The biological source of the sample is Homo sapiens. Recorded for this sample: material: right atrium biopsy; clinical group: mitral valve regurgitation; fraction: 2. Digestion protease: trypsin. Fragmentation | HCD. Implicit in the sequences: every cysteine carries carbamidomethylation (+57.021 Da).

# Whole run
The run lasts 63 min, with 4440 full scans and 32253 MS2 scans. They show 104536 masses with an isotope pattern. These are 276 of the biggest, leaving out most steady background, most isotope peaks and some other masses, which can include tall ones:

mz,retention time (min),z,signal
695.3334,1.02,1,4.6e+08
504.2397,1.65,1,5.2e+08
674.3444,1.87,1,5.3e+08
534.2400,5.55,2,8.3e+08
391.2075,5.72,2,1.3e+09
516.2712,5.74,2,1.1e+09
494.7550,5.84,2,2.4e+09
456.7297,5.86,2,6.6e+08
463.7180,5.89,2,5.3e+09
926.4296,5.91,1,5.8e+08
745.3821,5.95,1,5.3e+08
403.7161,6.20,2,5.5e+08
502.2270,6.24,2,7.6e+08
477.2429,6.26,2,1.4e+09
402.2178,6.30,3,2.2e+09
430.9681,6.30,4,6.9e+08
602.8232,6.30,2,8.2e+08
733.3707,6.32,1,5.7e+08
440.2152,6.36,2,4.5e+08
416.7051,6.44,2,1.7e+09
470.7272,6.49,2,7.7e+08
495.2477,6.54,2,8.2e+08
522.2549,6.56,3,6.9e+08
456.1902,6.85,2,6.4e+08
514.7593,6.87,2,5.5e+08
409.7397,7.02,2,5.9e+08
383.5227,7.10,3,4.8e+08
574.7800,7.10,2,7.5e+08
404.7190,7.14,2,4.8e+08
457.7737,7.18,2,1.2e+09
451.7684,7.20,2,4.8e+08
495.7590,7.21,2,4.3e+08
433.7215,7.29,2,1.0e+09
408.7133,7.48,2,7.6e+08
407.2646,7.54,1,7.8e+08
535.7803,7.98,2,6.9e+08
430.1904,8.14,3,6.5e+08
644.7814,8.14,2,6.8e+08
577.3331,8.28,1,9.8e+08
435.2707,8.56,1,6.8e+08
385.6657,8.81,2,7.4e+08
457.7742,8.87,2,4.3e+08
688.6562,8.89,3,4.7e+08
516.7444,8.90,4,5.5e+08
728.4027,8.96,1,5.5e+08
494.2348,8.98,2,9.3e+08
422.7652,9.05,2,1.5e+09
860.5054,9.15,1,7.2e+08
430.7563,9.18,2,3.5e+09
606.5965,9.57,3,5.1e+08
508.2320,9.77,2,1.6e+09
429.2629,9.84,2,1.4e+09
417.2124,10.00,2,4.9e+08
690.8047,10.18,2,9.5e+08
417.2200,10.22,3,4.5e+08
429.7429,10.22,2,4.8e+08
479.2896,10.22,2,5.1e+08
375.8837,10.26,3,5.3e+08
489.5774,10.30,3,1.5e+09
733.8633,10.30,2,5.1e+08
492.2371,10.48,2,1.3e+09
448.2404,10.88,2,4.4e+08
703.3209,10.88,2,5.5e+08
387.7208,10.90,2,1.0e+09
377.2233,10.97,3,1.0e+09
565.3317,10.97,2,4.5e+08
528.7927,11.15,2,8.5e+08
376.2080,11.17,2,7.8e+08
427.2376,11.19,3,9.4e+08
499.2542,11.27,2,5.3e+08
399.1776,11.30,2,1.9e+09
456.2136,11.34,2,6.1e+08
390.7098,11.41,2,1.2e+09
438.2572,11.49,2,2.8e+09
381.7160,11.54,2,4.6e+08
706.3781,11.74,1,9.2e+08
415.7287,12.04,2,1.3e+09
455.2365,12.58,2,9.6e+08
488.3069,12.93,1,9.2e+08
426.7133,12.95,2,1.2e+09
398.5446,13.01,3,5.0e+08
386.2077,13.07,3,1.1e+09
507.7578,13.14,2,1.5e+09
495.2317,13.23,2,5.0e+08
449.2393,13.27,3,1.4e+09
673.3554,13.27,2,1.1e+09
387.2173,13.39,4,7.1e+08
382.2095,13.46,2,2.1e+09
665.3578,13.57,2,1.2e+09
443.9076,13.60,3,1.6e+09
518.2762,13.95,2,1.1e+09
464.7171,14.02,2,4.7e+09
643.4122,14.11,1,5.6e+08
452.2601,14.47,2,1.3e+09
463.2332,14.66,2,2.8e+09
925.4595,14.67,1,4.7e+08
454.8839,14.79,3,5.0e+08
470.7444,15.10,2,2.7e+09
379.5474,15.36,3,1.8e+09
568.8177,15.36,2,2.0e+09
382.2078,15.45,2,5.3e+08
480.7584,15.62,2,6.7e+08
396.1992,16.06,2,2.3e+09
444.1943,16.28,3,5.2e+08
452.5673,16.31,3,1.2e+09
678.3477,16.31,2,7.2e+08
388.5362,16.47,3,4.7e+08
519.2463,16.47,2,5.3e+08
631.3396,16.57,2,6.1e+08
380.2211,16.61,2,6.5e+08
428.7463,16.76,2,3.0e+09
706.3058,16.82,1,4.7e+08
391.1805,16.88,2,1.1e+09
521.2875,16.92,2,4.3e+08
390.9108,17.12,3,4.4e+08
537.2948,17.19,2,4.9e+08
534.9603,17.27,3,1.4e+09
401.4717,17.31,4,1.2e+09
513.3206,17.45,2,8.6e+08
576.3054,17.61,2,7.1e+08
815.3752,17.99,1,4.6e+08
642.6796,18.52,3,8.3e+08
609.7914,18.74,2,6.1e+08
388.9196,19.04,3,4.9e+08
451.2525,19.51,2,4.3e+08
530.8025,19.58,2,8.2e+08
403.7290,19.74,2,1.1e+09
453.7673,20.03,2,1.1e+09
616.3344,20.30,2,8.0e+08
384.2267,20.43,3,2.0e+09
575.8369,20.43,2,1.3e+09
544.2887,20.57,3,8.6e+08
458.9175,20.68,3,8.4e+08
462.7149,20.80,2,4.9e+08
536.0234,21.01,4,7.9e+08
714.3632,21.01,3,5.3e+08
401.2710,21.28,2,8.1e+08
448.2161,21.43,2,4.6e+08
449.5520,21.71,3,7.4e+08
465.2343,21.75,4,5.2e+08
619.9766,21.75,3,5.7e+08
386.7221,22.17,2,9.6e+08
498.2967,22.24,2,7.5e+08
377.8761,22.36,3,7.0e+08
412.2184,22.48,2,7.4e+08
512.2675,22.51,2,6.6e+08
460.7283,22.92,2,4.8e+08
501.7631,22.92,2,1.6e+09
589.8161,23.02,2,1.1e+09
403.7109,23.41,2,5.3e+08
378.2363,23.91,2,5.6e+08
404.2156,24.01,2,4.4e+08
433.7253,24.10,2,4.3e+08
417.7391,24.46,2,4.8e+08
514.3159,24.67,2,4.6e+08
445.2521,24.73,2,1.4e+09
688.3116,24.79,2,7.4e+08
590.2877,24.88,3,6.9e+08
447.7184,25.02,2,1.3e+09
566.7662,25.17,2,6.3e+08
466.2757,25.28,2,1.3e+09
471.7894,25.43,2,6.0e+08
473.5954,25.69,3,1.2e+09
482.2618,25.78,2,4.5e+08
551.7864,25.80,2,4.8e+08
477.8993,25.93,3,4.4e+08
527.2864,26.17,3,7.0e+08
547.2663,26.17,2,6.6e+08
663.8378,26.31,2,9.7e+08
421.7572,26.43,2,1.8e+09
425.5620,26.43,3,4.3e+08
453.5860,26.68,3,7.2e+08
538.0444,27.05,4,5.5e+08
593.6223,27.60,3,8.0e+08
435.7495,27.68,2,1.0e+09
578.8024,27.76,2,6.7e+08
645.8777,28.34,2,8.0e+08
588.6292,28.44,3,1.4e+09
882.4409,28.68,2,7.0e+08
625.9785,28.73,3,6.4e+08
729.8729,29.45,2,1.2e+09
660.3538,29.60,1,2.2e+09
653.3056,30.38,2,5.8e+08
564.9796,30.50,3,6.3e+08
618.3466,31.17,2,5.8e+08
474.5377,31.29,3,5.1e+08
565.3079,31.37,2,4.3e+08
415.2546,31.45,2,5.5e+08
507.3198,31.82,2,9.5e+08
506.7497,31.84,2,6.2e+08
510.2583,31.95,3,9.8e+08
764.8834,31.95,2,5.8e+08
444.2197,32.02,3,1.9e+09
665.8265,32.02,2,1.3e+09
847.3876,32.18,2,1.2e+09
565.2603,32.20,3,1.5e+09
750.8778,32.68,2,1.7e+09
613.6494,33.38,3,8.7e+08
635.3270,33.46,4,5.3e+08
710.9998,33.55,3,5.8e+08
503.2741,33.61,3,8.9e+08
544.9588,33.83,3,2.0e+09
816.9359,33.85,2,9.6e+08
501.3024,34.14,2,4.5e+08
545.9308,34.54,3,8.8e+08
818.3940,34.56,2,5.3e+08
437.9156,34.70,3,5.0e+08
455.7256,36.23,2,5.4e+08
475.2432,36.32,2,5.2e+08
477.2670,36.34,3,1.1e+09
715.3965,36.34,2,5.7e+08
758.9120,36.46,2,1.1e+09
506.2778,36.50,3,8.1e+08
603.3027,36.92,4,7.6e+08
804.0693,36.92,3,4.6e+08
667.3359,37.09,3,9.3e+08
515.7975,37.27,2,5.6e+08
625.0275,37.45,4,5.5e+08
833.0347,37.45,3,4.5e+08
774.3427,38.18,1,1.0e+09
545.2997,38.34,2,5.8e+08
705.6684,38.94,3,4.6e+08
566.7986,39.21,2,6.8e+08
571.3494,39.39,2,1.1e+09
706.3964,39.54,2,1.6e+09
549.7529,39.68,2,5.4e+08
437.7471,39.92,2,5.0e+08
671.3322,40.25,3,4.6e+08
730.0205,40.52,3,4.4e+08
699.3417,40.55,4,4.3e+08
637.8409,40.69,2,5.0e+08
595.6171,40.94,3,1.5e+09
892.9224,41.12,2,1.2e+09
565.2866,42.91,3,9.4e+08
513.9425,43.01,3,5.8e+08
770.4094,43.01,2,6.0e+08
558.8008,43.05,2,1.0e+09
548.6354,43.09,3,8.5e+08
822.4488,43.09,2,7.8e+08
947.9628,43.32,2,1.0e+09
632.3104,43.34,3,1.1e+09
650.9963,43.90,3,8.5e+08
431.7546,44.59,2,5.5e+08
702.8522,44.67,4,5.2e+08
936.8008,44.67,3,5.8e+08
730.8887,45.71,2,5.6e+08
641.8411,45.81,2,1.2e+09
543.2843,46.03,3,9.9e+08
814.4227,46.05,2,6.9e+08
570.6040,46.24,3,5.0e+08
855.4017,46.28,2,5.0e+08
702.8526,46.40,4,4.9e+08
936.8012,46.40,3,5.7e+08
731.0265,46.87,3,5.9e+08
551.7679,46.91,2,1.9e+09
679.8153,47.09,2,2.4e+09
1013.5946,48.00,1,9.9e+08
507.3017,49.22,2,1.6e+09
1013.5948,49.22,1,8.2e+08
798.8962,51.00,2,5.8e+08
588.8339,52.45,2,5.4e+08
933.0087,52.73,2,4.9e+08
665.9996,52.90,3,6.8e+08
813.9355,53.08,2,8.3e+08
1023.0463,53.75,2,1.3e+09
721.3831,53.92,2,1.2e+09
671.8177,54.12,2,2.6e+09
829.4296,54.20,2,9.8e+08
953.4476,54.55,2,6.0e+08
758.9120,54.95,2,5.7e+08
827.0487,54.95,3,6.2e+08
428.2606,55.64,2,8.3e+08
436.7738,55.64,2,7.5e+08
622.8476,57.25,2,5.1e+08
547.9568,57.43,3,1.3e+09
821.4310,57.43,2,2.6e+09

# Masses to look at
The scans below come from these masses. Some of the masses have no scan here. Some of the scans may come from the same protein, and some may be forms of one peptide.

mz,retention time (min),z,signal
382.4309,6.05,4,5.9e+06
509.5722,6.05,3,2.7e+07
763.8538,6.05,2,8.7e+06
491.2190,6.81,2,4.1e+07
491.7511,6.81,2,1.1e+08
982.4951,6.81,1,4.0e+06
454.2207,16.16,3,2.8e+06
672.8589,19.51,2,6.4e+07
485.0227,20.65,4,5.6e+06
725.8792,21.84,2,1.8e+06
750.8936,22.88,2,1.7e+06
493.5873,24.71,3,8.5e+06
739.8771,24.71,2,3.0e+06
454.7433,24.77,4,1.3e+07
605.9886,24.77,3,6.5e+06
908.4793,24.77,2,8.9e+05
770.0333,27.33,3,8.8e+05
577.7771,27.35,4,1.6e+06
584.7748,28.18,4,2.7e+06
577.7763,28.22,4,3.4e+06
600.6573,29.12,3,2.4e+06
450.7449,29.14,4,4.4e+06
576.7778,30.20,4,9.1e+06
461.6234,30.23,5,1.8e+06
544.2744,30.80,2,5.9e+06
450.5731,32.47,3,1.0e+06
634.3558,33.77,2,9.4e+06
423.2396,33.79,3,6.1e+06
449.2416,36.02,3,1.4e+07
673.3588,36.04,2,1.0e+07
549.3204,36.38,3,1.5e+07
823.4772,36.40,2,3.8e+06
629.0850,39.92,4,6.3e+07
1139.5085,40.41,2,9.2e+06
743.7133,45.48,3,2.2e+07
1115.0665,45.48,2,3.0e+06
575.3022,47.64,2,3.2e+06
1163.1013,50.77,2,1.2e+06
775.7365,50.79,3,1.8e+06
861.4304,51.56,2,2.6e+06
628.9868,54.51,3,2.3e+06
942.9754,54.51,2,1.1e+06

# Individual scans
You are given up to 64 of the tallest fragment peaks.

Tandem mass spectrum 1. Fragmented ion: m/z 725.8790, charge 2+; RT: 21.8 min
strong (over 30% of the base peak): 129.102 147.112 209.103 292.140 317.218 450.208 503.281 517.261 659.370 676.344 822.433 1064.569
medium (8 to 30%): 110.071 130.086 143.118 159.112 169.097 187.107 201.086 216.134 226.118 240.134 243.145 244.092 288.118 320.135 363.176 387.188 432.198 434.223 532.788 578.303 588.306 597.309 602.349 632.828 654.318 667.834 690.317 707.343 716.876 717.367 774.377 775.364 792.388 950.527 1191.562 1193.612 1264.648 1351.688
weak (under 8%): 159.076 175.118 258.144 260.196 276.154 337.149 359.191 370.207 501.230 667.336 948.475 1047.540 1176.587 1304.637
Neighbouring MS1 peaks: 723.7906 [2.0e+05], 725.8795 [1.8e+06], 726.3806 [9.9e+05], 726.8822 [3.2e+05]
Annotation: 129.102 = y1-H2O; 130.086 = y1-NH3; 147.112 = y1; 159.076 = int. SA; 159.112 = a2; 169.097 = b2-H2O; 187.107 = b2; 201.086 = int. AE; 240.134 = b3-H2O; 243.145 = int. NK; 244.092 = int. EN; 258.144 = b3; 260.196 = y2; 288.118 = int. SAE; 317.218 = y3; 359.191 = a4; 387.188 = b4; 501.230 = b5; 503.281 = y5; 532.788 = y10++; 588.306 = y11-H2O++; 597.309 = y11++; 602.349 = y6; 632.828 = y12++; 659.370 = y7; 667.336 = y13-H2O++; 667.834 = y13-NH3++; 676.344 = y13++; 716.876 = prec-H2O++; 717.367 = prec-NH3++; 774.377 = b7-H2O; 775.364 = b7-NH3; 792.388 = b7; 822.433 = y8; 948.475 = b9; 950.527 = y9; 1047.540 = y10-NH3; 1064.569 = y10; 1176.587 = y11-NH3; 1191.562 = b12; 1193.612 = y11; 1264.648 = y12; 1304.637 = b13; 1351.688 = y13
Candidates:
1. VSAENKYGVGEGLK 0.99

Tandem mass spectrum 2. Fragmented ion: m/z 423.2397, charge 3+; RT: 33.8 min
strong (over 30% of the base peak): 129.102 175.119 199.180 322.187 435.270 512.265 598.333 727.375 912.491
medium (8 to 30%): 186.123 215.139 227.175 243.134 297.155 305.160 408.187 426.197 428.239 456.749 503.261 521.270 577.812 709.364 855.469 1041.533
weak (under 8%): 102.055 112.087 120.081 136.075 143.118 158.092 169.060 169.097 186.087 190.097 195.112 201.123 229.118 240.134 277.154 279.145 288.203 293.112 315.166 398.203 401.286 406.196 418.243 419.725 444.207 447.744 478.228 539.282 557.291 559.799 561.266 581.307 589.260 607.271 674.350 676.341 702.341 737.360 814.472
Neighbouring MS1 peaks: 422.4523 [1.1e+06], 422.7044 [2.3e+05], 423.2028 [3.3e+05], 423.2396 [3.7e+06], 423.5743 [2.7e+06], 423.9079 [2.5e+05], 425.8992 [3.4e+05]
Annotation: 102.055 = imm E; 112.087 = imm R-NH3; 120.081 = imm F; 136.075 = imm Y; 158.092 = y1-NH3; 175.119 = y1; 186.123 = int. GK; 199.180 = a2; 215.139 = int. IE-CO; 227.175 = b2; 243.134 = int. IE; 277.154 = int. YL; 293.112 = int. EY; 297.155 = int. EGK-H2O; 305.160 = y2-NH3; 315.166 = int. EGK; 322.187 = y2; 406.196 = int. EYL; 418.243 = y3-NH3; 419.725 = y6-NH3++; 428.239 = y6++; 435.270 = y3; 444.207 = int. EGKE; 447.744 = y7-H2O++; 456.749 = y7++; 478.228 = int. GKEY; 512.265 = y8-H2O++; 521.270 = y8++; 577.812 = y9++; 581.307 = y4-NH3; 598.333 = y4; 709.364 = y5-H2O; 727.375 = y5; 855.469 = y6; 912.491 = y7; 1041.533 = y8
Candidates:
1. LIEGKEYLFR 0.99

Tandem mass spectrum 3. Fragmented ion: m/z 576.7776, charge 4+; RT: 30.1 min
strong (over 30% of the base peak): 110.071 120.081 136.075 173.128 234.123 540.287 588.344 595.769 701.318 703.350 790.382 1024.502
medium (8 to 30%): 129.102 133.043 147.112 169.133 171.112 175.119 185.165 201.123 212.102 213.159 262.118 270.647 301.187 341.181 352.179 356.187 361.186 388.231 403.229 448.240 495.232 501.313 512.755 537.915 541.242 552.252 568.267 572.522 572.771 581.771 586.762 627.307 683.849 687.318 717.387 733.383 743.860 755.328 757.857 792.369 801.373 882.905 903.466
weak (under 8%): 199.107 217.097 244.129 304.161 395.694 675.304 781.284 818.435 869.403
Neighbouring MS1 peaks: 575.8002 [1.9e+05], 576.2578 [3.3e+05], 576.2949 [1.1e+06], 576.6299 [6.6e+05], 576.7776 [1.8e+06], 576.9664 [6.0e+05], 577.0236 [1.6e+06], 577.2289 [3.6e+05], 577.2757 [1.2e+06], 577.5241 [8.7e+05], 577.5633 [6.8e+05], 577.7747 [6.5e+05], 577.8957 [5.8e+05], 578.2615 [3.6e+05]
Annotation: 110.071 = imm H; 136.075 = imm Y; 173.128 = int. LS-CO; 175.119 = y1; 201.123 = int. LS; 212.102 = int. PN; 270.647 = y4++; 304.161 = y2; 352.179 = y5++; 356.187 = b5++; 395.694 = y6++; 403.229 = y3; 495.232 = b7++; 540.287 = y4; 552.252 = b9++; 572.522 = prec-NH3++++; 572.771 = prec-NH3++++ iso1; 586.762 = b10-H2O++; 595.769 = b10++; 701.318 = b12++; 703.350 = y5; 757.857 = b13++; 790.382 = y6; 792.369 = b14-H2O++; 801.373 = b14++; 882.905 = b15++; 903.466 = y7
Candidates:
1. WRRPDYDGGSPNLSYHVER 0.99

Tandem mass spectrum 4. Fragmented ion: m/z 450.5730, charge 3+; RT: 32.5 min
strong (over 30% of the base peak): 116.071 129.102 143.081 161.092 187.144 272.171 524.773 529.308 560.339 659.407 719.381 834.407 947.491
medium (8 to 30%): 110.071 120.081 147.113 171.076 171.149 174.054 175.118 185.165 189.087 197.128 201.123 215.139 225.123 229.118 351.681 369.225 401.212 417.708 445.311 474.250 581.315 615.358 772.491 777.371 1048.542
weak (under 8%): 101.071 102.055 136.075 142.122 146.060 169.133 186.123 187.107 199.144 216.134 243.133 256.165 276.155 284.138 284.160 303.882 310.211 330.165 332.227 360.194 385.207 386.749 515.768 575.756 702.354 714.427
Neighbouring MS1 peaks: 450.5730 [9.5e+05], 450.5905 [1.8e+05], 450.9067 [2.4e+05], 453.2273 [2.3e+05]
Annotation: 102.055 = imm E; 161.092 = a2; 171.076 = b2-H2O; 175.118 = y1; 187.144 = int. TI-CO; 189.087 = b2; 197.128 = int. TI-H2O; 201.123 = int. LD-CO; 215.139 = int. TI; 229.118 = int. LD; 272.171 = y2; 284.160 = b3-H2O; 330.165 = int. TLD; 351.681 = y5-NH3++; 360.194 = y5++; 385.207 = b4-H2O; 401.212 = y3; 417.708 = y6++; 474.250 = y7++; 515.768 = y8-H2O++; 524.773 = y8++; 529.308 = y4; 581.315 = y9++; 702.354 = y5-NH3; 719.381 = y5; 834.407 = y6; 947.491 = y7; 1048.542 = y8
Candidates:
1. STITLDW[+3.9949]KEPR 0.90

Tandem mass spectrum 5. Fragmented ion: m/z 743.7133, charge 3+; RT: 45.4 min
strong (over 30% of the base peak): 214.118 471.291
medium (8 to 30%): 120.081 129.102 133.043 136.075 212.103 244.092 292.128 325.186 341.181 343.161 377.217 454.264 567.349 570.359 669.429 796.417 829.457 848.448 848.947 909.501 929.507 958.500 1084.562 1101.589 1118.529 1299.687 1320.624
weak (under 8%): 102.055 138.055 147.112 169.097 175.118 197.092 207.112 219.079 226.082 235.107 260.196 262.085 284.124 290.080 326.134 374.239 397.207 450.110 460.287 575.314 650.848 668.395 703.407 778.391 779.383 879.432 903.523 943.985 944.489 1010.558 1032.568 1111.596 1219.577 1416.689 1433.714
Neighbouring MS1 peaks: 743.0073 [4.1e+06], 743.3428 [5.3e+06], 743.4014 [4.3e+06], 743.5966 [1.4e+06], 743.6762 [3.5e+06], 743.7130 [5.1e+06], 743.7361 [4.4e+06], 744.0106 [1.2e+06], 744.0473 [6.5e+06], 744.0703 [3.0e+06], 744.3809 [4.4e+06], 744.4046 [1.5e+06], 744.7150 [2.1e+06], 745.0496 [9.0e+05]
Annotation: 102.055 = imm E; 129.102 = y1-H2O; 133.043 = imm C(cam); 147.112 = y1; 197.092 = b2-NH3; 212.103 = int. PN; 214.118 = b2; 226.082 = int. NE-H2O; 244.092 = int. NE; 260.196 = y2; 262.085 = int. TC; 290.080 = int. CE; 325.186 = int. PNL; 326.134 = b3-NH3; 341.181 = int. PDK; 343.161 = b3; 374.239 = y3; 450.110 = int. CEC; 454.264 = y4-NH3; 471.291 = y4; 567.349 = int. PDKLI; 570.359 = y5; 668.395 = int. PDKLIT; 669.429 = y6; 796.417 = b7; 829.457 = y7; 909.501 = b8; 943.985 = y16++; 944.489 = y16++ iso1; 958.500 = y8; 1010.558 = b9; 1111.596 = b10; 1118.529 = y9; 1219.577 = y10; 1320.624 = y11; 1416.689 = y12-NH3; 1433.714 = y12
Candidates:
1. VNEPDKLITTCECVVPNLK 0.99

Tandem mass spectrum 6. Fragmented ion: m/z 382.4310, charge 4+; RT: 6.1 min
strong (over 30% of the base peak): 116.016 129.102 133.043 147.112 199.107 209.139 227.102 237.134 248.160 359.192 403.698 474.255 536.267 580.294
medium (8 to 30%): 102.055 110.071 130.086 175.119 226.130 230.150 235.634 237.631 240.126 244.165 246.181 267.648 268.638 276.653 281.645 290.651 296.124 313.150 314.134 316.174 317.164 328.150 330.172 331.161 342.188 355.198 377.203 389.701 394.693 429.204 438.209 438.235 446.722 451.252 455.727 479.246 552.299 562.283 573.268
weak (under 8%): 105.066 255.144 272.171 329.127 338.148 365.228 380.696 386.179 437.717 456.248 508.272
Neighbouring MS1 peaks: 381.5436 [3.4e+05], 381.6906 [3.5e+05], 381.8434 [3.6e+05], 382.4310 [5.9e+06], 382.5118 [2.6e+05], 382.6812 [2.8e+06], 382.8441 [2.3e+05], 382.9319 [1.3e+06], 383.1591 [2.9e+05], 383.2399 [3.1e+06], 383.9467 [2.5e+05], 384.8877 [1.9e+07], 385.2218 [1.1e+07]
Annotation: 102.055 = imm E; 110.071 = imm H; 129.102 = y1-H2O; 130.086 = y1-NH3; 133.043 = imm C(cam); 147.112 = y1; 230.150 = y2-H2O; 237.631 = y4++; 240.126 = b4++; 248.160 = y2; 281.645 = b5-H2O++; 290.651 = b5++; 296.124 = int. PES-H2O; 314.134 = int. PES; 328.150 = int. TPE; 330.172 = b6-H2O++; 342.188 = b3; 359.192 = y3-H2O; 377.203 = y3; 394.693 = b7-H2O++; 403.698 = b7++; 438.209 = b8-H2O++; 451.252 = a4; 456.248 = y4-H2O; 474.255 = y4; 479.246 = b4; 552.299 = a5; 562.283 = b5-H2O; 580.294 = b5
Candidates:
1. RANHTPESCPETK 0.99

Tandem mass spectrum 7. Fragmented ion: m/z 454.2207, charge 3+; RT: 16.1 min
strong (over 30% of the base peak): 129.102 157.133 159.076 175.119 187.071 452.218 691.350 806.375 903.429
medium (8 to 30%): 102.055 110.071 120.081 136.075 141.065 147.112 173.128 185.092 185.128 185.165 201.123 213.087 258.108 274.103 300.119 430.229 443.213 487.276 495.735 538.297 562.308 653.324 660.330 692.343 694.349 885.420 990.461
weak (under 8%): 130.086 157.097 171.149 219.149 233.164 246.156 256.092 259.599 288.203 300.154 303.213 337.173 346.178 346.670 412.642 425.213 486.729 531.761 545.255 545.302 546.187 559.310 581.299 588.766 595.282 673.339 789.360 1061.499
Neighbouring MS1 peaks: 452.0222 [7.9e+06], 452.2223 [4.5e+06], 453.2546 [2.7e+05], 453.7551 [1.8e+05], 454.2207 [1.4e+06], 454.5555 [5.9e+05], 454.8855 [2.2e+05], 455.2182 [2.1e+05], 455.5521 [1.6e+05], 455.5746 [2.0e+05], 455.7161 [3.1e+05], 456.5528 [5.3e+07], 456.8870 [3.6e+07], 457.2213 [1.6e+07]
Annotation: 102.055 = imm E; 141.065 = int. AS-H2O; 157.097 = int. SP-CO; 157.133 = a2; 159.076 = int. AS; 175.119 = y1; 185.092 = int. SP; 185.128 = b2; 187.071 = int. AD; 213.087 = int. PD; 256.092 = int. DAS-H2O; 258.108 = int. ADA; 274.103 = int. DAS; 300.119 = int. SPD; 300.154 = b3; 303.213 = y2; 337.173 = y5-H2O++; 346.178 = y5++; 443.213 = y7-H2O++; 452.218 = y7++; 486.729 = y8-H2O++; 487.276 = y3-H2O; 495.735 = y8++; 562.308 = y4; 588.766 = y10++; 673.339 = y5-H2O; 691.350 = y5; 806.375 = y6; 885.420 = y7-H2O; 903.429 = y7; 990.461 = y8; 1061.499 = y9
Candidates:
1. IADASPDEGW[+15.9949]KR 0.75
2. something else 0.25

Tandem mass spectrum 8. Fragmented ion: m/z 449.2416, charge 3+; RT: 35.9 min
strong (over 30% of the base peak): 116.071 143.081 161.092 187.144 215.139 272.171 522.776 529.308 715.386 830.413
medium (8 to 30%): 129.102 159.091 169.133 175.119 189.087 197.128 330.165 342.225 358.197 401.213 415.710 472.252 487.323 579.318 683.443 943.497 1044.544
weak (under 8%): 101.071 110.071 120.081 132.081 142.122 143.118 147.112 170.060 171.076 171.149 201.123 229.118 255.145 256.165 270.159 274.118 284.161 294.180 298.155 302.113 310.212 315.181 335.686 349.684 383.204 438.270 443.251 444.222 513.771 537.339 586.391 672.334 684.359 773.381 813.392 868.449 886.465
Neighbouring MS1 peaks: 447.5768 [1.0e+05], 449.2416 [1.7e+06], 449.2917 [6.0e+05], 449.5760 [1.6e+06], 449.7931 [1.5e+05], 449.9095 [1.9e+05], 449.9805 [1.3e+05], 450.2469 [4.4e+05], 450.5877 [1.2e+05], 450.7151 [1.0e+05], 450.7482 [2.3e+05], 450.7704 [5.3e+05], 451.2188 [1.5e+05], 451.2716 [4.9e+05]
Against scan 4, this peptide measures about 3.99 Da lighter. Recurring here: scan 4's b2, y1, y2, y3 and y4. Shifted by that mass, divided by the ion's charge: that scan's y5 to 715.386, y5++ to 358.197, y6 to 830.413, y6++ to 415.710, y7 to 943.497.
Annotation: 159.091 = imm W; 161.092 = a2; 171.076 = b2-H2O; 175.119 = y1; 187.144 = int. TI-CO; 189.087 = b2; 197.128 = int. TI-H2O; 201.123 = int. LD-CO; 215.139 = int. TI; 229.118 = int. LD; 255.145 = y2-NH3; 272.171 = y2; 274.118 = int. DW-CO; 284.161 = b3-H2O; 302.113 = int. DW; 315.181 = int. WK; 330.165 = int. TLD; 349.684 = y5-NH3++; 358.197 = y5++; 383.204 = y3-H2O; 401.213 = y3; 415.710 = y6++; 443.251 = int. ITLD; 444.222 = int. WKE; 472.252 = y7++; 513.771 = y8-H2O++; 522.776 = y8++; 529.308 = y4; 579.318 = y9++; 715.386 = y5; 813.392 = y6-NH3; 830.413 = y6; 943.497 = y7; 1044.544 = y8
Candidates:
1. STITLDWKEPR 0.99

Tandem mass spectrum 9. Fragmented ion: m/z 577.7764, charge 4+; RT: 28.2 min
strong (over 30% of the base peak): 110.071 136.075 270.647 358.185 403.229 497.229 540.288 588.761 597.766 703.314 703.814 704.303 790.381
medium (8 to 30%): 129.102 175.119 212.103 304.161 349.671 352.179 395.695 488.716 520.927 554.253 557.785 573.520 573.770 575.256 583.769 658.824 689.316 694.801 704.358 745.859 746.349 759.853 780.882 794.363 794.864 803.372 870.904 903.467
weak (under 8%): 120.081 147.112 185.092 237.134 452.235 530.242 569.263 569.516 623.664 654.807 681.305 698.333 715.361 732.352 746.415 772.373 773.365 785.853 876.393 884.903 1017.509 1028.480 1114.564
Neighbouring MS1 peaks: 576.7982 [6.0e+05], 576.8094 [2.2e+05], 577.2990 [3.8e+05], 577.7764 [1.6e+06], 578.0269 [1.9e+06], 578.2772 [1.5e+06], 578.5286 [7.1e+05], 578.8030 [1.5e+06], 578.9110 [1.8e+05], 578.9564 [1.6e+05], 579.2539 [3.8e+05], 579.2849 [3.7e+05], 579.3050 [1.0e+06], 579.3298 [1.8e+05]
Compared with scan 3, this peptide measures about 4.00 Da heavier. Shared peaks include that scan's y2, y3, y4, y4++, y5++, y6, y6++ and y7. Moved by the same mass, divided by the ion's charge: that scan's b5++ to 358.185, b7++ to 497.229, b9++ to 554.253, b10++ to 597.766, b12++ to 703.314.
Annotation: 110.071 = imm H; 136.075 = imm Y; 175.119 = y1; 185.092 = int. SP; 212.103 = int. PN; 237.134 = int. HV; 270.647 = y4++; 304.161 = y2; 349.671 = b5-NH3++; 352.179 = y5++; 358.185 = b5++; 395.695 = y6++; 403.229 = y3; 452.235 = y7++; 488.716 = b7-NH3++; 497.229 = b7++; 540.288 = y4; 554.253 = b9++; 557.785 = y9++; 573.520 = prec-NH3++++; 573.770 = prec-NH3++++ iso1; 588.761 = b10-H2O++; 597.766 = b10++; 694.801 = b12-NH3++; 698.333 = b5-NH3; 703.314 = b12++; 703.814 = b12++ iso1; 715.361 = b5; 759.853 = b13++; 772.373 = y6-H2O; 790.381 = y6; 794.363 = b14-H2O++; 794.864 = b14-NH3++; 803.372 = b14++; 876.393 = b15-NH3++; 884.903 = b15++; 903.467 = y7; 1017.509 = y8; 1114.564 = y9
Candidates:
1. W[+3.9949]RRPDYDGGSPNLSYHVER 0.85
2. something else 0.15

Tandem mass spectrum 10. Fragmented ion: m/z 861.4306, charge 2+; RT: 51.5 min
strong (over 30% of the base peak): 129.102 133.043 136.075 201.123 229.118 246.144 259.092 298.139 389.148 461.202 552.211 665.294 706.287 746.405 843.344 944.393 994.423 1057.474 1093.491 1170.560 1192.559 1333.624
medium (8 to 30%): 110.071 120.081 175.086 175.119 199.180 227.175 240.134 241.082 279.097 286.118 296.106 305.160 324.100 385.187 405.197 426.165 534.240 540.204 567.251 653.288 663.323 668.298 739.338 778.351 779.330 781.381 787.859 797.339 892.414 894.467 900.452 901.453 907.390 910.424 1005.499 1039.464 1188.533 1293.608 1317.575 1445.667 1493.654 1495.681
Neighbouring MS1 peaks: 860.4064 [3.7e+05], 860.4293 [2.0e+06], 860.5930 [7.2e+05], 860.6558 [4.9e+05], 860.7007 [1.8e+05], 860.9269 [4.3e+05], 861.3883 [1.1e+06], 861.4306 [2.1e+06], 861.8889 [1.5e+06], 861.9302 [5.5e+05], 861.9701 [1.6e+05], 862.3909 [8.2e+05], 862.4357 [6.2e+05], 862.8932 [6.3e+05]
Annotation: 133.043 = imm C(cam); 175.119 = y1; 199.180 = a2; 227.175 = b2; 663.323 = y5; 739.338 = y12-H2O++; 778.351 = y6; 907.390 = y7; 994.423 = y8; 1093.491 = y9; 1192.559 = y10; 1293.608 = y11; 1495.681 = y12
Candidates:
1. LLW[+15.9949]TVVSEDIQSCR 0.90

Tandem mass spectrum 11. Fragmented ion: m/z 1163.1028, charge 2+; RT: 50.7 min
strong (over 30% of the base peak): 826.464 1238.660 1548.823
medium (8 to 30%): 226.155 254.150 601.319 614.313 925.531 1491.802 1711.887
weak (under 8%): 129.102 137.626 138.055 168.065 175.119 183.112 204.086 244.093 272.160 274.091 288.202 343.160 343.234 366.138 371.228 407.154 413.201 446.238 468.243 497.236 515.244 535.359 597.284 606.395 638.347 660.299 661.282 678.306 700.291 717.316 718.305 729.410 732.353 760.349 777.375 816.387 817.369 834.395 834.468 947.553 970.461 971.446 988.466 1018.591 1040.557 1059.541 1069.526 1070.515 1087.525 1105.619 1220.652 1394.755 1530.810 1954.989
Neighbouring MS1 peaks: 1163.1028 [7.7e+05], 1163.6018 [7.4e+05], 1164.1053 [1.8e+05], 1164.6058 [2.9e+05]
Annotation: 183.112 = b2-H2O; 226.155 = int. PK; 244.093 = int. NE; 254.150 = b3-H2O; 272.160 = b3; 343.160 = int. VNE; 343.234 = a4; 371.228 = b4; 407.154 = int. NEY; 413.201 = int. VPTD; 468.243 = b5-NH3; 535.359 = int. PKPVL; 597.284 = b6-NH3; 601.319 = y6; 606.395 = int. PKPVLA; 614.313 = b6; 638.347 = int. PTDVPK; 729.410 = y7; 760.349 = b7-NH3; 777.375 = b7; 816.387 = b8-H2O; 817.369 = b8-NH3; 826.464 = y8; 834.395 = b8; 925.531 = y9; 970.461 = b10-H2O; 971.446 = b10-NH3; 988.466 = b10; 1040.557 = y10; 1069.526 = b11-H2O; 1070.515 = b11-NH3; 1220.652 = y12-H2O; 1238.660 = y12; 1394.755 = y14; 1491.802 = y15; 1530.810 = y16-H2O; 1548.823 = y16; 1711.887 = y17
Candidates:
1. VTAVNEYGPGVPTDVPKPVLASD 0.99

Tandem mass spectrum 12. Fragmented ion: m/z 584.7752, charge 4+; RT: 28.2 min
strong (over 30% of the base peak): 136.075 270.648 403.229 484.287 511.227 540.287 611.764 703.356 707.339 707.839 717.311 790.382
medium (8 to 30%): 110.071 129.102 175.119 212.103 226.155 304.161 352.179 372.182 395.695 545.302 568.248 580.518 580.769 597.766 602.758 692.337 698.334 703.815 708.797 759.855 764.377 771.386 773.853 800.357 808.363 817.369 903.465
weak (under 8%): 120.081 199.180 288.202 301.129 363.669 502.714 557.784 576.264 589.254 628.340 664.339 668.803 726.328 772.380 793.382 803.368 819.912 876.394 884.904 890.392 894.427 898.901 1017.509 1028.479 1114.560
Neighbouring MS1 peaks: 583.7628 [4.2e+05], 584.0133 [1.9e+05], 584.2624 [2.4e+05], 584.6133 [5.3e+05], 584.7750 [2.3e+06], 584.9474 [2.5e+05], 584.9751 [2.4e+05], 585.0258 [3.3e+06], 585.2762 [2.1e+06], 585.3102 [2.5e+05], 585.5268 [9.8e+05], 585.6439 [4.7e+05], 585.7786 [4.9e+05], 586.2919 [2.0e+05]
Against scan 3, the neutral mass is about 31.99 Da heavier. The peaks in common include scan 3's y3, y4, y4++, y5, y5++, y6, y6++ and y7. Shifted by that mass, divided by the ion's charge: that scan's b5++ to 372.182, b7++ to 511.227, b9++ to 568.248, b10++ to 611.764, b12++ to 717.311.
Annotation: 110.071 = imm H; 136.075 = imm Y; 175.119 = y1; 212.103 = int. PN; 270.648 = y4++; 301.129 = int. YH; 304.161 = y2; 352.179 = y5++; 363.669 = b5-NH3++; 372.182 = b5++; 395.695 = y6++; 403.229 = y3; 502.714 = b7-NH3++; 511.227 = b7++; 540.287 = y4; 557.784 = y9++; 568.248 = b9++; 580.518 = prec-NH3++++; 580.769 = prec-NH3++++ iso1; 602.758 = b10-H2O++; 611.764 = b10++; 703.356 = y5; 708.797 = b12-NH3++; 717.311 = b12++; 726.328 = b5-NH3; 773.853 = b13++; 790.382 = y6; 808.363 = b14-H2O++; 817.369 = b14++; 890.392 = b15-NH3++; 898.901 = b15++; 903.465 = y7; 1017.509 = y8; 1114.560 = y9
Candidates:
1. W[+31.9898]RRPDYDGGSPNLSYHVER 0.85
2. something else 0.15

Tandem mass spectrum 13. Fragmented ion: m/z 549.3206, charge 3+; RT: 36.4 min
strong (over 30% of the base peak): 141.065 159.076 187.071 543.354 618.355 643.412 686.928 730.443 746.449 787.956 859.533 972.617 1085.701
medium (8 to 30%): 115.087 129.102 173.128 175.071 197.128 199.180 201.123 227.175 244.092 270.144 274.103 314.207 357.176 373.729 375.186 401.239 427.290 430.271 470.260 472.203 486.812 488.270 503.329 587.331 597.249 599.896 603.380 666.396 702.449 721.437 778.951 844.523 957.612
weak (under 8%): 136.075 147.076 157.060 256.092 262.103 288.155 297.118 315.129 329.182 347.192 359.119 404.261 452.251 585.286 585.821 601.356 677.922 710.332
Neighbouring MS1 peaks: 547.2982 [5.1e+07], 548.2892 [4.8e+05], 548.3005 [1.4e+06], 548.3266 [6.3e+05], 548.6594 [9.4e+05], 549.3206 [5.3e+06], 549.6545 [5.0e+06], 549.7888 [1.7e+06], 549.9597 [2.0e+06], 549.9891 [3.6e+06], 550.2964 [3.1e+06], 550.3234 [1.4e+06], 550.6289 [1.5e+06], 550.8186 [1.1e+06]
Annotation: 129.102 = y1-H2O; 147.076 = int. SS-CO; 157.060 = int. SS-H2O; 159.076 = a2; 173.128 = int. SI-CO; 175.071 = int. SS; 187.071 = b2; 199.180 = int. IL-CO; 201.123 = int. SI; 227.175 = int. IL; 244.092 = int. SSS-H2O; 256.092 = b3-H2O; 262.103 = int. SSS; 270.144 = int. SSI-H2O; 274.103 = b3; 288.155 = int. SSI; 314.207 = int. SIL; 373.729 = y6++; 375.186 = int. SSSI; 401.239 = int. SSIL; 404.261 = y3; 427.290 = int. SILI; 430.271 = y7++; 486.812 = y8++; 503.329 = y4; 543.354 = y9++; 599.896 = y10++; 618.355 = y5; 643.412 = y11++; 677.922 = y12-H2O++; 686.928 = y12++; 721.437 = y13-H2O++; 730.443 = y13++; 746.449 = y6; 778.951 = y14-H2O++; 787.956 = y14++; 859.533 = y7; 972.617 = y8; 1085.701 = y9
Candidates:
1. ADSSSILIIKDVTRK 0.99

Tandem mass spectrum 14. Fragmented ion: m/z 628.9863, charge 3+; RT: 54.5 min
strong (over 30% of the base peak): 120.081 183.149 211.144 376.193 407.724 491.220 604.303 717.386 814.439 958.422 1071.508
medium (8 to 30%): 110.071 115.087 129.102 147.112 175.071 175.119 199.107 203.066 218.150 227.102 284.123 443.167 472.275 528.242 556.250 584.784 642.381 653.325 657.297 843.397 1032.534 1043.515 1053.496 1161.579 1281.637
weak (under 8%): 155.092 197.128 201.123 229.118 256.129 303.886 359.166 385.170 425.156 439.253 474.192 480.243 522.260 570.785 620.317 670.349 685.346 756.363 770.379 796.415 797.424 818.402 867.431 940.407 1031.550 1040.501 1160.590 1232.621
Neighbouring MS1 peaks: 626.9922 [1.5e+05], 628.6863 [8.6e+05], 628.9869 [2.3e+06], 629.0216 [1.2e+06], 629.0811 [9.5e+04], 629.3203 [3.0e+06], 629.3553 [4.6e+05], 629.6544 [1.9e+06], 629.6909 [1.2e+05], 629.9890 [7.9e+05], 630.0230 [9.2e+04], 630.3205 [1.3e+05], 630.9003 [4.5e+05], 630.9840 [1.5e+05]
Annotation: 110.071 = imm H; 175.071 = a2; 175.119 = y1; 183.149 = int. LP-CO; 201.123 = int. VT; 203.066 = b2; 211.144 = int. LP; 229.118 = int. DL; 284.123 = b3-H2O; 359.166 = y4-NH3; 376.193 = y4; 385.170 = b4-H2O; 407.724 = y8++; 439.253 = int. DLPL; 443.167 = int. HW[+3.9949]D; 474.192 = y5-NH3; 491.220 = y5; 556.250 = int. LHW[+3.9949]D; 584.784 = b10++; 604.303 = y6; 653.325 = b6; 685.346 = y12++; 717.386 = y7; 814.439 = y8; 843.397 = b7; 940.407 = b8-H2O; 958.422 = b8; 1043.515 = a9; 1053.496 = b9-H2O; 1071.508 = b9; 1232.621 = y11; 1281.637 = b11
Candidates:
1. DSVTLHW[+3.9949]DLPLIDGGSR 0.90

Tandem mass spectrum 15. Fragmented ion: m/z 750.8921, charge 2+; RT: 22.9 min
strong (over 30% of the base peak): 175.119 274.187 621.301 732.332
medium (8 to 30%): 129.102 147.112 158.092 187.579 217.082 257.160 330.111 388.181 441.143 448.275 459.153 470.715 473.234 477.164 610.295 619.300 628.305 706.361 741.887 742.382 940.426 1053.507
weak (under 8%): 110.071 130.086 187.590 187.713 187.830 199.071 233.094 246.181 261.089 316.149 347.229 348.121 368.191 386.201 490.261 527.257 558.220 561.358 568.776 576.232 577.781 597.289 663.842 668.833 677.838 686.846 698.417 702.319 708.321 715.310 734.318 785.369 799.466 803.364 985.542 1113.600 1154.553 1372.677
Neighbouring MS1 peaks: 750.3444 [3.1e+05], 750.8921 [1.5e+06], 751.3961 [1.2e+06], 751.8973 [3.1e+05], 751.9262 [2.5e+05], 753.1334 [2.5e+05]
Annotation: 110.071 = imm H; 129.102 = y1-H2O; 130.086 = y1-NH3; 147.112 = y1; 246.181 = y2; 347.229 = y3; 388.181 = b4; 448.275 = y4; 470.715 = b8++; 527.257 = b9++; 561.358 = y5; 568.776 = b10-H2O++; 577.781 = b10++; 619.300 = b11-H2O++; 628.305 = b11++; 668.833 = b12-H2O++; 677.838 = b12++; 686.846 = y12++; 698.417 = y6; 702.319 = b6; 741.887 = prec-H2O++; 742.382 = prec-NH3++; 799.466 = y7; 803.364 = b7; 940.426 = b8; 985.542 = y8; 1053.507 = b9; 1113.600 = y9; 1154.553 = b10; 1372.677 = y12
Candidates:
1. KGSDQWTHITTVK 0.99

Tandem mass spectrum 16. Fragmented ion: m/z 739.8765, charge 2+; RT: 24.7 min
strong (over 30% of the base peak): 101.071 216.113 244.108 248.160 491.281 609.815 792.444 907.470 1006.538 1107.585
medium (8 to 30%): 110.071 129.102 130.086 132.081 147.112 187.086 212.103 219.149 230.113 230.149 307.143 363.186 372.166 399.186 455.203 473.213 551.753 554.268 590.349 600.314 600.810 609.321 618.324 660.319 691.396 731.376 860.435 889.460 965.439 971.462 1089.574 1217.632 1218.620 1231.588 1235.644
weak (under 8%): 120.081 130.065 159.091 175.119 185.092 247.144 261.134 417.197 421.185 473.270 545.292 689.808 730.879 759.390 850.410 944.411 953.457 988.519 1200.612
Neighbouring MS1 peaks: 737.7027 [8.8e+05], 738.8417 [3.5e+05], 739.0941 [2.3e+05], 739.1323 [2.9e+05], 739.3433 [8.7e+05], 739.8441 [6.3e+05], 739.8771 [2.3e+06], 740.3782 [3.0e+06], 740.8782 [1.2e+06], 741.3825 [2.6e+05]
Annotation: 101.071 = imm Q; 129.102 = y1-H2O; 130.086 = y1-NH3; 147.112 = y1; 159.091 = imm W; 212.103 = int. QT-H2O; 216.113 = a2; 230.113 = int. QT; 230.149 = y2-H2O; 244.108 = b2; 248.160 = y2; 363.186 = y3; 372.166 = b3; 417.197 = int. TVDT; 455.203 = b4-H2O; 473.213 = b4; 473.270 = y4-H2O; 491.281 = y4; 545.292 = y10-H2O++; 554.268 = b5-H2O; 590.349 = y5; 609.321 = y11-H2O++; 609.815 = y11-NH3++; 618.324 = y11++; 691.396 = y6; 792.444 = y7; 889.460 = y8-H2O; 907.470 = y8; 988.519 = y9-H2O; 1006.538 = y9; 1089.574 = y10-H2O; 1107.585 = y10; 1217.632 = y11-H2O; 1218.620 = y11-NH3; 1231.588 = b11; 1235.644 = y11
Candidates:
1. GWQTVDTTVKDTK 0.99

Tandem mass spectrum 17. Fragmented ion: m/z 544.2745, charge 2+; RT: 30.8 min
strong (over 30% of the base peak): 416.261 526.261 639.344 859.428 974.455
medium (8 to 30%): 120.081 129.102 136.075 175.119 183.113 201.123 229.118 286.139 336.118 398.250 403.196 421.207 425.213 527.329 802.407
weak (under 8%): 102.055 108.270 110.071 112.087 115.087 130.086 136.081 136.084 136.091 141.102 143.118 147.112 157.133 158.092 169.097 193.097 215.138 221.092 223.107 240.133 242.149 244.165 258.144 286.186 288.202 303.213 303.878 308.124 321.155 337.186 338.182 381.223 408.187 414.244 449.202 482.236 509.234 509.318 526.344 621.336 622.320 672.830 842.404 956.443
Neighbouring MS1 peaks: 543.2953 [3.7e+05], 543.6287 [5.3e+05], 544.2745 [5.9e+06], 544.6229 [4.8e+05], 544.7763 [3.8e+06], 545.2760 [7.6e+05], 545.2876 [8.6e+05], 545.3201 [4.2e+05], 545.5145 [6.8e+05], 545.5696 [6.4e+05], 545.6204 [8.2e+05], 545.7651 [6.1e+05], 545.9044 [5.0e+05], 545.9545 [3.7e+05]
Annotation: 112.087 = imm R-NH3; 136.075 = imm Y; 158.092 = y1-NH3; 175.119 = y1; 193.097 = int. GY-CO; 201.123 = a2; 215.138 = int. IT; 221.092 = int. GY; 229.118 = b2; 258.144 = a3; 286.139 = b3; 321.155 = y2-NH3; 336.118 = int. DGY; 338.182 = y2; 408.187 = y3-NH3; 421.207 = a4; 425.213 = y3; 449.202 = b4; 509.234 = y4-NH3; 526.261 = y4; 621.336 = y5-H2O; 622.320 = y5-NH3; 639.344 = y5; 802.407 = y6; 842.404 = y7-NH3; 859.428 = y7; 956.443 = y8-H2O; 974.455 = y8
Candidates:
1. IDGYITSYR 0.99

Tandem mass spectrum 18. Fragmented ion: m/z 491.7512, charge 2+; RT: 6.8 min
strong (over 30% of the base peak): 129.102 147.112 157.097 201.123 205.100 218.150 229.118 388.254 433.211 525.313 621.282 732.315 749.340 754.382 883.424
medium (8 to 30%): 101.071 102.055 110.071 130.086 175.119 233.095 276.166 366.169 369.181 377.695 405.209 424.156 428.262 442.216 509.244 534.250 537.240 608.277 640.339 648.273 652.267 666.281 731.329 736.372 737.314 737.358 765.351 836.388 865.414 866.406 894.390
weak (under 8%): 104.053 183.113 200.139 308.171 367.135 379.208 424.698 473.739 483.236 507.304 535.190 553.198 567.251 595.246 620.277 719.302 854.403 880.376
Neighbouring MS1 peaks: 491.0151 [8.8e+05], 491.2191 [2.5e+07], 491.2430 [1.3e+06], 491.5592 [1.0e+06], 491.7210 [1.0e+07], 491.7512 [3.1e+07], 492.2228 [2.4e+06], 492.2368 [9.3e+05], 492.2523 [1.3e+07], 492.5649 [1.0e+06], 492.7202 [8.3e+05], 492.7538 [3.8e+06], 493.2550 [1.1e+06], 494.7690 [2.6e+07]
Annotation: 102.055 = imm E; 110.071 = imm H; 129.102 = y1-H2O; 130.086 = y1-NH3; 147.112 = y1; 200.139 = y2-H2O; 201.123 = a2; 218.150 = y2; 229.118 = b2; 308.171 = int. HGI; 367.135 = int. NDH; 369.181 = y7-NH3++; 377.695 = y7++; 379.208 = int. HGIA; 388.254 = y4; 424.156 = int. NDHG; 433.211 = y8-H2O++; 442.216 = y8++; 483.236 = prec-NH3++; 525.313 = y5; 567.251 = a5; 595.246 = b5; 640.339 = y6; 652.267 = b6; 736.372 = y7-H2O; 737.358 = y7-NH3; 754.382 = y7; 765.351 = b7; 836.388 = b8; 865.414 = y8-H2O; 866.406 = y8-NH3; 883.424 = y8
Candidates:
1. VENDHGIAK 0.99

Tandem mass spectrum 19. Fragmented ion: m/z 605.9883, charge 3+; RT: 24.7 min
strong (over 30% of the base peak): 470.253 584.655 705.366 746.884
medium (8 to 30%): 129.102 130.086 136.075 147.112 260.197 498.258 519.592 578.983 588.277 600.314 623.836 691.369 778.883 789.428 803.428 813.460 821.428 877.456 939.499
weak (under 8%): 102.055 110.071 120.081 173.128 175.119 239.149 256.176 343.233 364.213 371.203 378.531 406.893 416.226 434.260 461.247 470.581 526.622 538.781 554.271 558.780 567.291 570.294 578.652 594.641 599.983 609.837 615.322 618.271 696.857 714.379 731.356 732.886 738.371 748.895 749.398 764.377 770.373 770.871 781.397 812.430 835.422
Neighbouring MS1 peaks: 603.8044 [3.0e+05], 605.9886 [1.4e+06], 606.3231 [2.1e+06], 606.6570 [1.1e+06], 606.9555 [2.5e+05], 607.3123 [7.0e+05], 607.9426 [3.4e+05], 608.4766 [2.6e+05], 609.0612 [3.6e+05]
Annotation: 110.071 = imm H; 120.081 = b2-NH3++; 129.102 = y1-H2O; 130.086 = y1-NH3; 136.075 = imm Y; 147.112 = y1; 239.149 = b2-NH3; 256.176 = b2; 260.197 = y2; 343.233 = y3-CH4SO; 364.213 = b6++; 371.203 = b3; 461.247 = b8-H2O++; 470.253 = b8++; 538.781 = b9++; 558.780 = b10-NH3++; 567.291 = b10++; 570.294 = y4; 584.655 = prec-CH4SO+++; 599.983 = prec-H2O+++; 600.314 = prec-NH3+++; 615.322 = b11-NH3++; 623.836 = b11++; 696.857 = b12-NH3++; 705.366 = b12++; 714.379 = y12-H2O++; 770.373 = b13-NH3++; 770.871 = b13-NH3++ iso1; 778.883 = b13++; 813.460 = y7-CH4SO; 835.422 = b14++; 877.456 = y7; 939.499 = b8
Candidates:
1. VRDSLRPDHGLYM[+15.9949]IK 0.99

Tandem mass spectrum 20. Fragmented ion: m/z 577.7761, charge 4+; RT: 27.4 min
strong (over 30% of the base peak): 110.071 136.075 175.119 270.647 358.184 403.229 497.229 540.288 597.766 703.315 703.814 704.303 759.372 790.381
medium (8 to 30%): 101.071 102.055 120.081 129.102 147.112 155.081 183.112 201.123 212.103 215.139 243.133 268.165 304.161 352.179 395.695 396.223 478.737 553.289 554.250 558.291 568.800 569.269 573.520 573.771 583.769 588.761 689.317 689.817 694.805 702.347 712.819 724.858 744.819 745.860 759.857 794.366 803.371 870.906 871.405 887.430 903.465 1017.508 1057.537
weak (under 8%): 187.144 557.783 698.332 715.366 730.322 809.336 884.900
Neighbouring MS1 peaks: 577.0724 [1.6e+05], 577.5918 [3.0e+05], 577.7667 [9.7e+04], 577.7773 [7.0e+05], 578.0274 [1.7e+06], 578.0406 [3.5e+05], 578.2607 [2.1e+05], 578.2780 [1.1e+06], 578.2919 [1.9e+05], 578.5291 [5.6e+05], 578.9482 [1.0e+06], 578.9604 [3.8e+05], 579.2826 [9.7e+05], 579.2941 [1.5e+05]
Same precursor as scan 9. Shared peaks include scan 9's y4, y4++, y5++, y6, y6++, y7, y8 and y9++.
Annotation: 102.055 = imm E; 110.071 = imm H; 136.075 = imm Y; 175.119 = y1; 183.112 = int. LS-H2O; 201.123 = int. LS; 212.103 = int. PN; 270.647 = y4++; 304.161 = y2; 352.179 = y5++; 358.184 = b5++; 395.695 = y6++; 403.229 = y3; 497.229 = b7++; 540.288 = y4; 554.250 = b9++; 557.783 = y9++; 573.520 = prec-NH3++++; 573.771 = prec-NH3++++ iso1; 588.761 = b10-H2O++; 597.766 = b10++; 694.805 = b12-NH3++; 698.332 = b5-NH3; 703.315 = b12++; 703.814 = b12++ iso1; 715.366 = b5; 759.857 = b13++; 790.381 = y6; 794.366 = b14-H2O++; 803.371 = b14++; 884.900 = b15++; 903.465 = y7; 1017.508 = y8
Candidates:
1. W[+3.9949]RRPDYDGGSPNLSYHVER 0.85
2. something else 0.15

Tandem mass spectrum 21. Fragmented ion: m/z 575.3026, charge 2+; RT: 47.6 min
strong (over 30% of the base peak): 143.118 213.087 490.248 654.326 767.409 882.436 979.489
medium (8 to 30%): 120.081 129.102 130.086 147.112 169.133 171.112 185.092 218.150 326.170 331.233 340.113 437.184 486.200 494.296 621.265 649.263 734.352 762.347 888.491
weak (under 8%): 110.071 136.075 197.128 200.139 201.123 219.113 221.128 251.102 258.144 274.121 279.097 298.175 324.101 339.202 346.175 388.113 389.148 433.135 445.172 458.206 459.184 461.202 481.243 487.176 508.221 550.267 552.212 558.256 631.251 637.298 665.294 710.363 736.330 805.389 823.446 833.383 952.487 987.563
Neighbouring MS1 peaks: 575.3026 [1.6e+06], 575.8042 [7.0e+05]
Annotation: 129.102 = y1-H2O; 130.086 = y1-NH3; 136.075 = imm Y; 143.118 = a2; 147.112 = y1; 171.112 = b2; 185.092 = int. PD-CO; 200.139 = y2-H2O; 201.123 = y2-NH3; 213.087 = int. PD; 218.150 = y2; 274.121 = int. LC; 324.101 = int. CY; 326.170 = int. LPD; 331.233 = y3; 389.148 = int. DLC; 437.184 = int. LCY; 481.243 = y8-H2O++; 486.200 = int. PDLC; 490.248 = y8++; 494.296 = y4; 508.221 = int. CYLA; 550.267 = int. LCYL; 552.212 = int. DLCY; 637.298 = y5-NH3; 649.263 = int. PDLCY; 654.326 = y5; 762.347 = int. PDLCYL; 767.409 = y6; 882.436 = y7; 979.489 = y8
Candidates:
1. GLPDLCYLAK 0.99

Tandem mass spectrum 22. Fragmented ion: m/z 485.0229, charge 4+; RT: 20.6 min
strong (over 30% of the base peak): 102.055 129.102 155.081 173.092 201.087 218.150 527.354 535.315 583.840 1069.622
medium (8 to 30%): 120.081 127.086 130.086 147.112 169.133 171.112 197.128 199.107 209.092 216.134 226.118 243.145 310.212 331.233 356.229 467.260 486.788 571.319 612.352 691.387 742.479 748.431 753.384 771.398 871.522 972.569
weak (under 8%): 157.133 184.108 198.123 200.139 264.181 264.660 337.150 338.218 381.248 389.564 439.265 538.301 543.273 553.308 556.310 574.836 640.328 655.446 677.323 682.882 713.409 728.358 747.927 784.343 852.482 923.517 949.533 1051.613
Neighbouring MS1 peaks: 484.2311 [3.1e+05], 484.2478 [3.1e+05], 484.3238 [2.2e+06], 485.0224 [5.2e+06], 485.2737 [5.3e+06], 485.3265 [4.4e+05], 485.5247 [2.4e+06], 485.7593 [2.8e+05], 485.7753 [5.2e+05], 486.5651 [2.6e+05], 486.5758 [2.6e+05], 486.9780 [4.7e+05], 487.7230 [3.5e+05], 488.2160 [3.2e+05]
Annotation: 102.055 = imm E; 127.086 = int. GP-CO; 129.102 = y1-H2O; 130.086 = y1-NH3; 147.112 = y1; 155.081 = int. GP; 169.133 = int. PV-CO; 171.112 = int. IG; 173.092 = a2; 197.128 = int. PV; 198.123 = int. SK-H2O; 199.107 = int. PT; 200.139 = y2-H2O; 201.087 = b2; 216.134 = int. SK; 218.150 = y2; 243.145 = int. NK; 264.181 = y5++; 310.212 = int. PVI; 331.233 = y3; 356.229 = int. NKI; 381.248 = int. PVIA; 389.564 = y11+++; 467.260 = y18++++; 486.788 = y9++; 527.354 = y5; 535.315 = y10++; 538.301 = b5-H2O; 543.273 = int. PTESK; 556.310 = b5; 574.836 = y11-H2O++; 583.840 = y11++; 612.352 = y12++; 640.328 = int. PPTESK; 655.446 = y6; 691.387 = y14++; 742.479 = y7; 747.927 = y15++; 748.431 = y15++ iso1; 753.384 = b8-H2O; 771.398 = b8; 871.522 = y8; 972.569 = y9; 1051.613 = y10-H2O; 1069.622 = y10
Candidates:
1. AENKIGTGPPTESKPVIAK 0.99

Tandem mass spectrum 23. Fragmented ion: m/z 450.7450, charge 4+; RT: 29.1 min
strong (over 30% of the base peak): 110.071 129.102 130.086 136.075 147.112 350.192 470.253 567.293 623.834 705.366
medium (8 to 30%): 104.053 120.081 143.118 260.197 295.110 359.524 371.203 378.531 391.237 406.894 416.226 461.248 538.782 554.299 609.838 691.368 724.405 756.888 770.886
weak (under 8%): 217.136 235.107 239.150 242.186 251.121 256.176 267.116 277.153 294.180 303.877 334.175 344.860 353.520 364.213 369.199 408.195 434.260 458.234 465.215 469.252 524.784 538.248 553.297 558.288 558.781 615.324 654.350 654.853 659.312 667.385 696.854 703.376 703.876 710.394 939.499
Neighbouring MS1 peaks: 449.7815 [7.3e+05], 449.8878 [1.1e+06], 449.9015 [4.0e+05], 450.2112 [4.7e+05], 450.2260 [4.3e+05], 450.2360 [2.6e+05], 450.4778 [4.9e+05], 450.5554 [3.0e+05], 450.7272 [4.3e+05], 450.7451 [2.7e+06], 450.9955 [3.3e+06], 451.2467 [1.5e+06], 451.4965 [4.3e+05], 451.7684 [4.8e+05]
Compared with scan 19, this peptide measures about 15.99 Da lighter. Recurring here: that scan's b8, b8++, b9++, b10++, b11++, b12++, y1 and y2. Shifted by that mass, divided by the ion's charge: that scan's b13++ to 770.886, y4 to 554.299.
Annotation: 104.053 = imm M; 110.071 = imm H; 120.081 = b2-NH3++; 129.102 = y1-H2O; 130.086 = y1-NH3; 136.075 = imm Y; 147.112 = y1; 239.150 = b2-NH3; 242.186 = y2-H2O; 256.176 = b2; 260.197 = y2; 267.116 = int. YM-CO; 277.153 = int. LY; 295.110 = int. YM; 334.175 = int. GLY; 359.524 = b9+++; 364.213 = b6++; 371.203 = b3; 378.531 = b10+++; 391.237 = y3; 408.195 = int. LYM; 416.226 = b11+++; 458.234 = b4; 461.248 = b8-H2O++; 465.215 = int. GLYM; 470.253 = b8++; 538.782 = b9++; 554.299 = y4; 558.288 = b10-H2O++; 558.781 = b10-NH3++; 567.293 = b10++; 615.324 = y10++; 623.834 = b11++; 667.385 = y5; 696.854 = b12-NH3++; 705.366 = b12++; 710.394 = b6-NH3; 724.405 = y6; 770.886 = b13++; 939.499 = b8
Candidates:
1. VRDSLRPDHGLYMIK 0.99

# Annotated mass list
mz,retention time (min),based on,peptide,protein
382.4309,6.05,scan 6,RANHTPESCPETK,TTN
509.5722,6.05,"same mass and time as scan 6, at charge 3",RANHTPESCPETK,TTN
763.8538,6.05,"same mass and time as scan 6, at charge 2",RANHTPESCPETK,TTN
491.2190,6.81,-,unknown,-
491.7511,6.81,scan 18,VENDHGIAK,TTN
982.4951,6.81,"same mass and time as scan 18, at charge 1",VENDHGIAK,TTN
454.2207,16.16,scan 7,IADASPDEGW[+15.9949]KR (uncertain),"TTN, if the peptide is right"
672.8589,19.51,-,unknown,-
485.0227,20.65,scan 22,AENKIGTGPPTESKPVIAK,TTN
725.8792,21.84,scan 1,VSAENKYGVGEGLK,TTN
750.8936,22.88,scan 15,KGSDQWTHITTVK,TTN
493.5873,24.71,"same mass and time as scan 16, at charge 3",GWQTVDTTVKDTK,TTN
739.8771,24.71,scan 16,GWQTVDTTVKDTK,TTN
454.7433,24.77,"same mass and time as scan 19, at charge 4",VRDSLRPDHGLYM[+15.9949]IK,TTN
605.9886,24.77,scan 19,VRDSLRPDHGLYM[+15.9949]IK,TTN
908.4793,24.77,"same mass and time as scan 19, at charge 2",VRDSLRPDHGLYM[+15.9949]IK,TTN
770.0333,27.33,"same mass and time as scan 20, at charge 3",W[+3.9949]RRPDYDGGSPNLSYHVER,TTN
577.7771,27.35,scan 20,W[+3.9949]RRPDYDGGSPNLSYHVER,TTN
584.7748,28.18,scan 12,W[+31.9898]RRPDYDGGSPNLSYHVER,TTN
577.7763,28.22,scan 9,W[+3.9949]RRPDYDGGSPNLSYHVER,TTN
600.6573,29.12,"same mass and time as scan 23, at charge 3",VRDSLRPDHGLYMIK,TTN
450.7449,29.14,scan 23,VRDSLRPDHGLYMIK,TTN
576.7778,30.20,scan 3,WRRPDYDGGSPNLSYHVER,TTN
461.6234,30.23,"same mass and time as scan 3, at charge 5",WRRPDYDGGSPNLSYHVER,TTN
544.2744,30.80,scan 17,IDGYITSYR,TTN
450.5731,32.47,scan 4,STITLDW[+3.9949]KEPR,TTN
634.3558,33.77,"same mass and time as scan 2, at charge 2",LIEGKEYLFR,TTN
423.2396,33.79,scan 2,LIEGKEYLFR,TTN
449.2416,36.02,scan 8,STITLDWKEPR,TTN
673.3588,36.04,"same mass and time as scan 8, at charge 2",STITLDWKEPR,TTN
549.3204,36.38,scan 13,ADSSSILIIKDVTRK,TTN
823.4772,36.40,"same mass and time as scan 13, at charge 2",ADSSSILIIKDVTRK,TTN
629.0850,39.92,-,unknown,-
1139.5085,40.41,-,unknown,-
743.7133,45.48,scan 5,VNEPDKLITTCECVVPNLK,TTN
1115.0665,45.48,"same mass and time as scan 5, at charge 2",VNEPDKLITTCECVVPNLK,TTN
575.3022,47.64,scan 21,GLPDLCYLAK,TTN
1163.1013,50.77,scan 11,VTAVNEYGPGVPTDVPKPVLASD,TTN
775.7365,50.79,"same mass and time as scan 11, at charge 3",VTAVNEYGPGVPTDVPKPVLASD,TTN
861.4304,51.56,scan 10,LLW[+15.9949]TVVSEDIQSCR,TTN
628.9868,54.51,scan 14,DSVTLHW[+3.9949]DLPLIDGGSR,TTN
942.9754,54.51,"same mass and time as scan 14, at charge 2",DSVTLHW[+3.9949]DLPLIDGGSR,TTN

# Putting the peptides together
- Scans 1, 2, 3, 4, 5, 6, 8, 9, 10, 11, 12, 13, 14, 15, 16, 17, 18, 19, 20, 21, 22 and 23: 17 peptides of Titin (TTN, Q8WZ42). These scans cover residues 15056-15068, 15695-15718, 15794-15803, 16236-16246, 16681-16699, 18088-18100, 19048-19066, 19299-19317, 19699-19721, 19757-19765, 19877-19891, 20913-20922, 21077-21090, 21444-21457, 21809-21825 and 21933-21945 of its 34350 residues. Scan 7 may belong here too.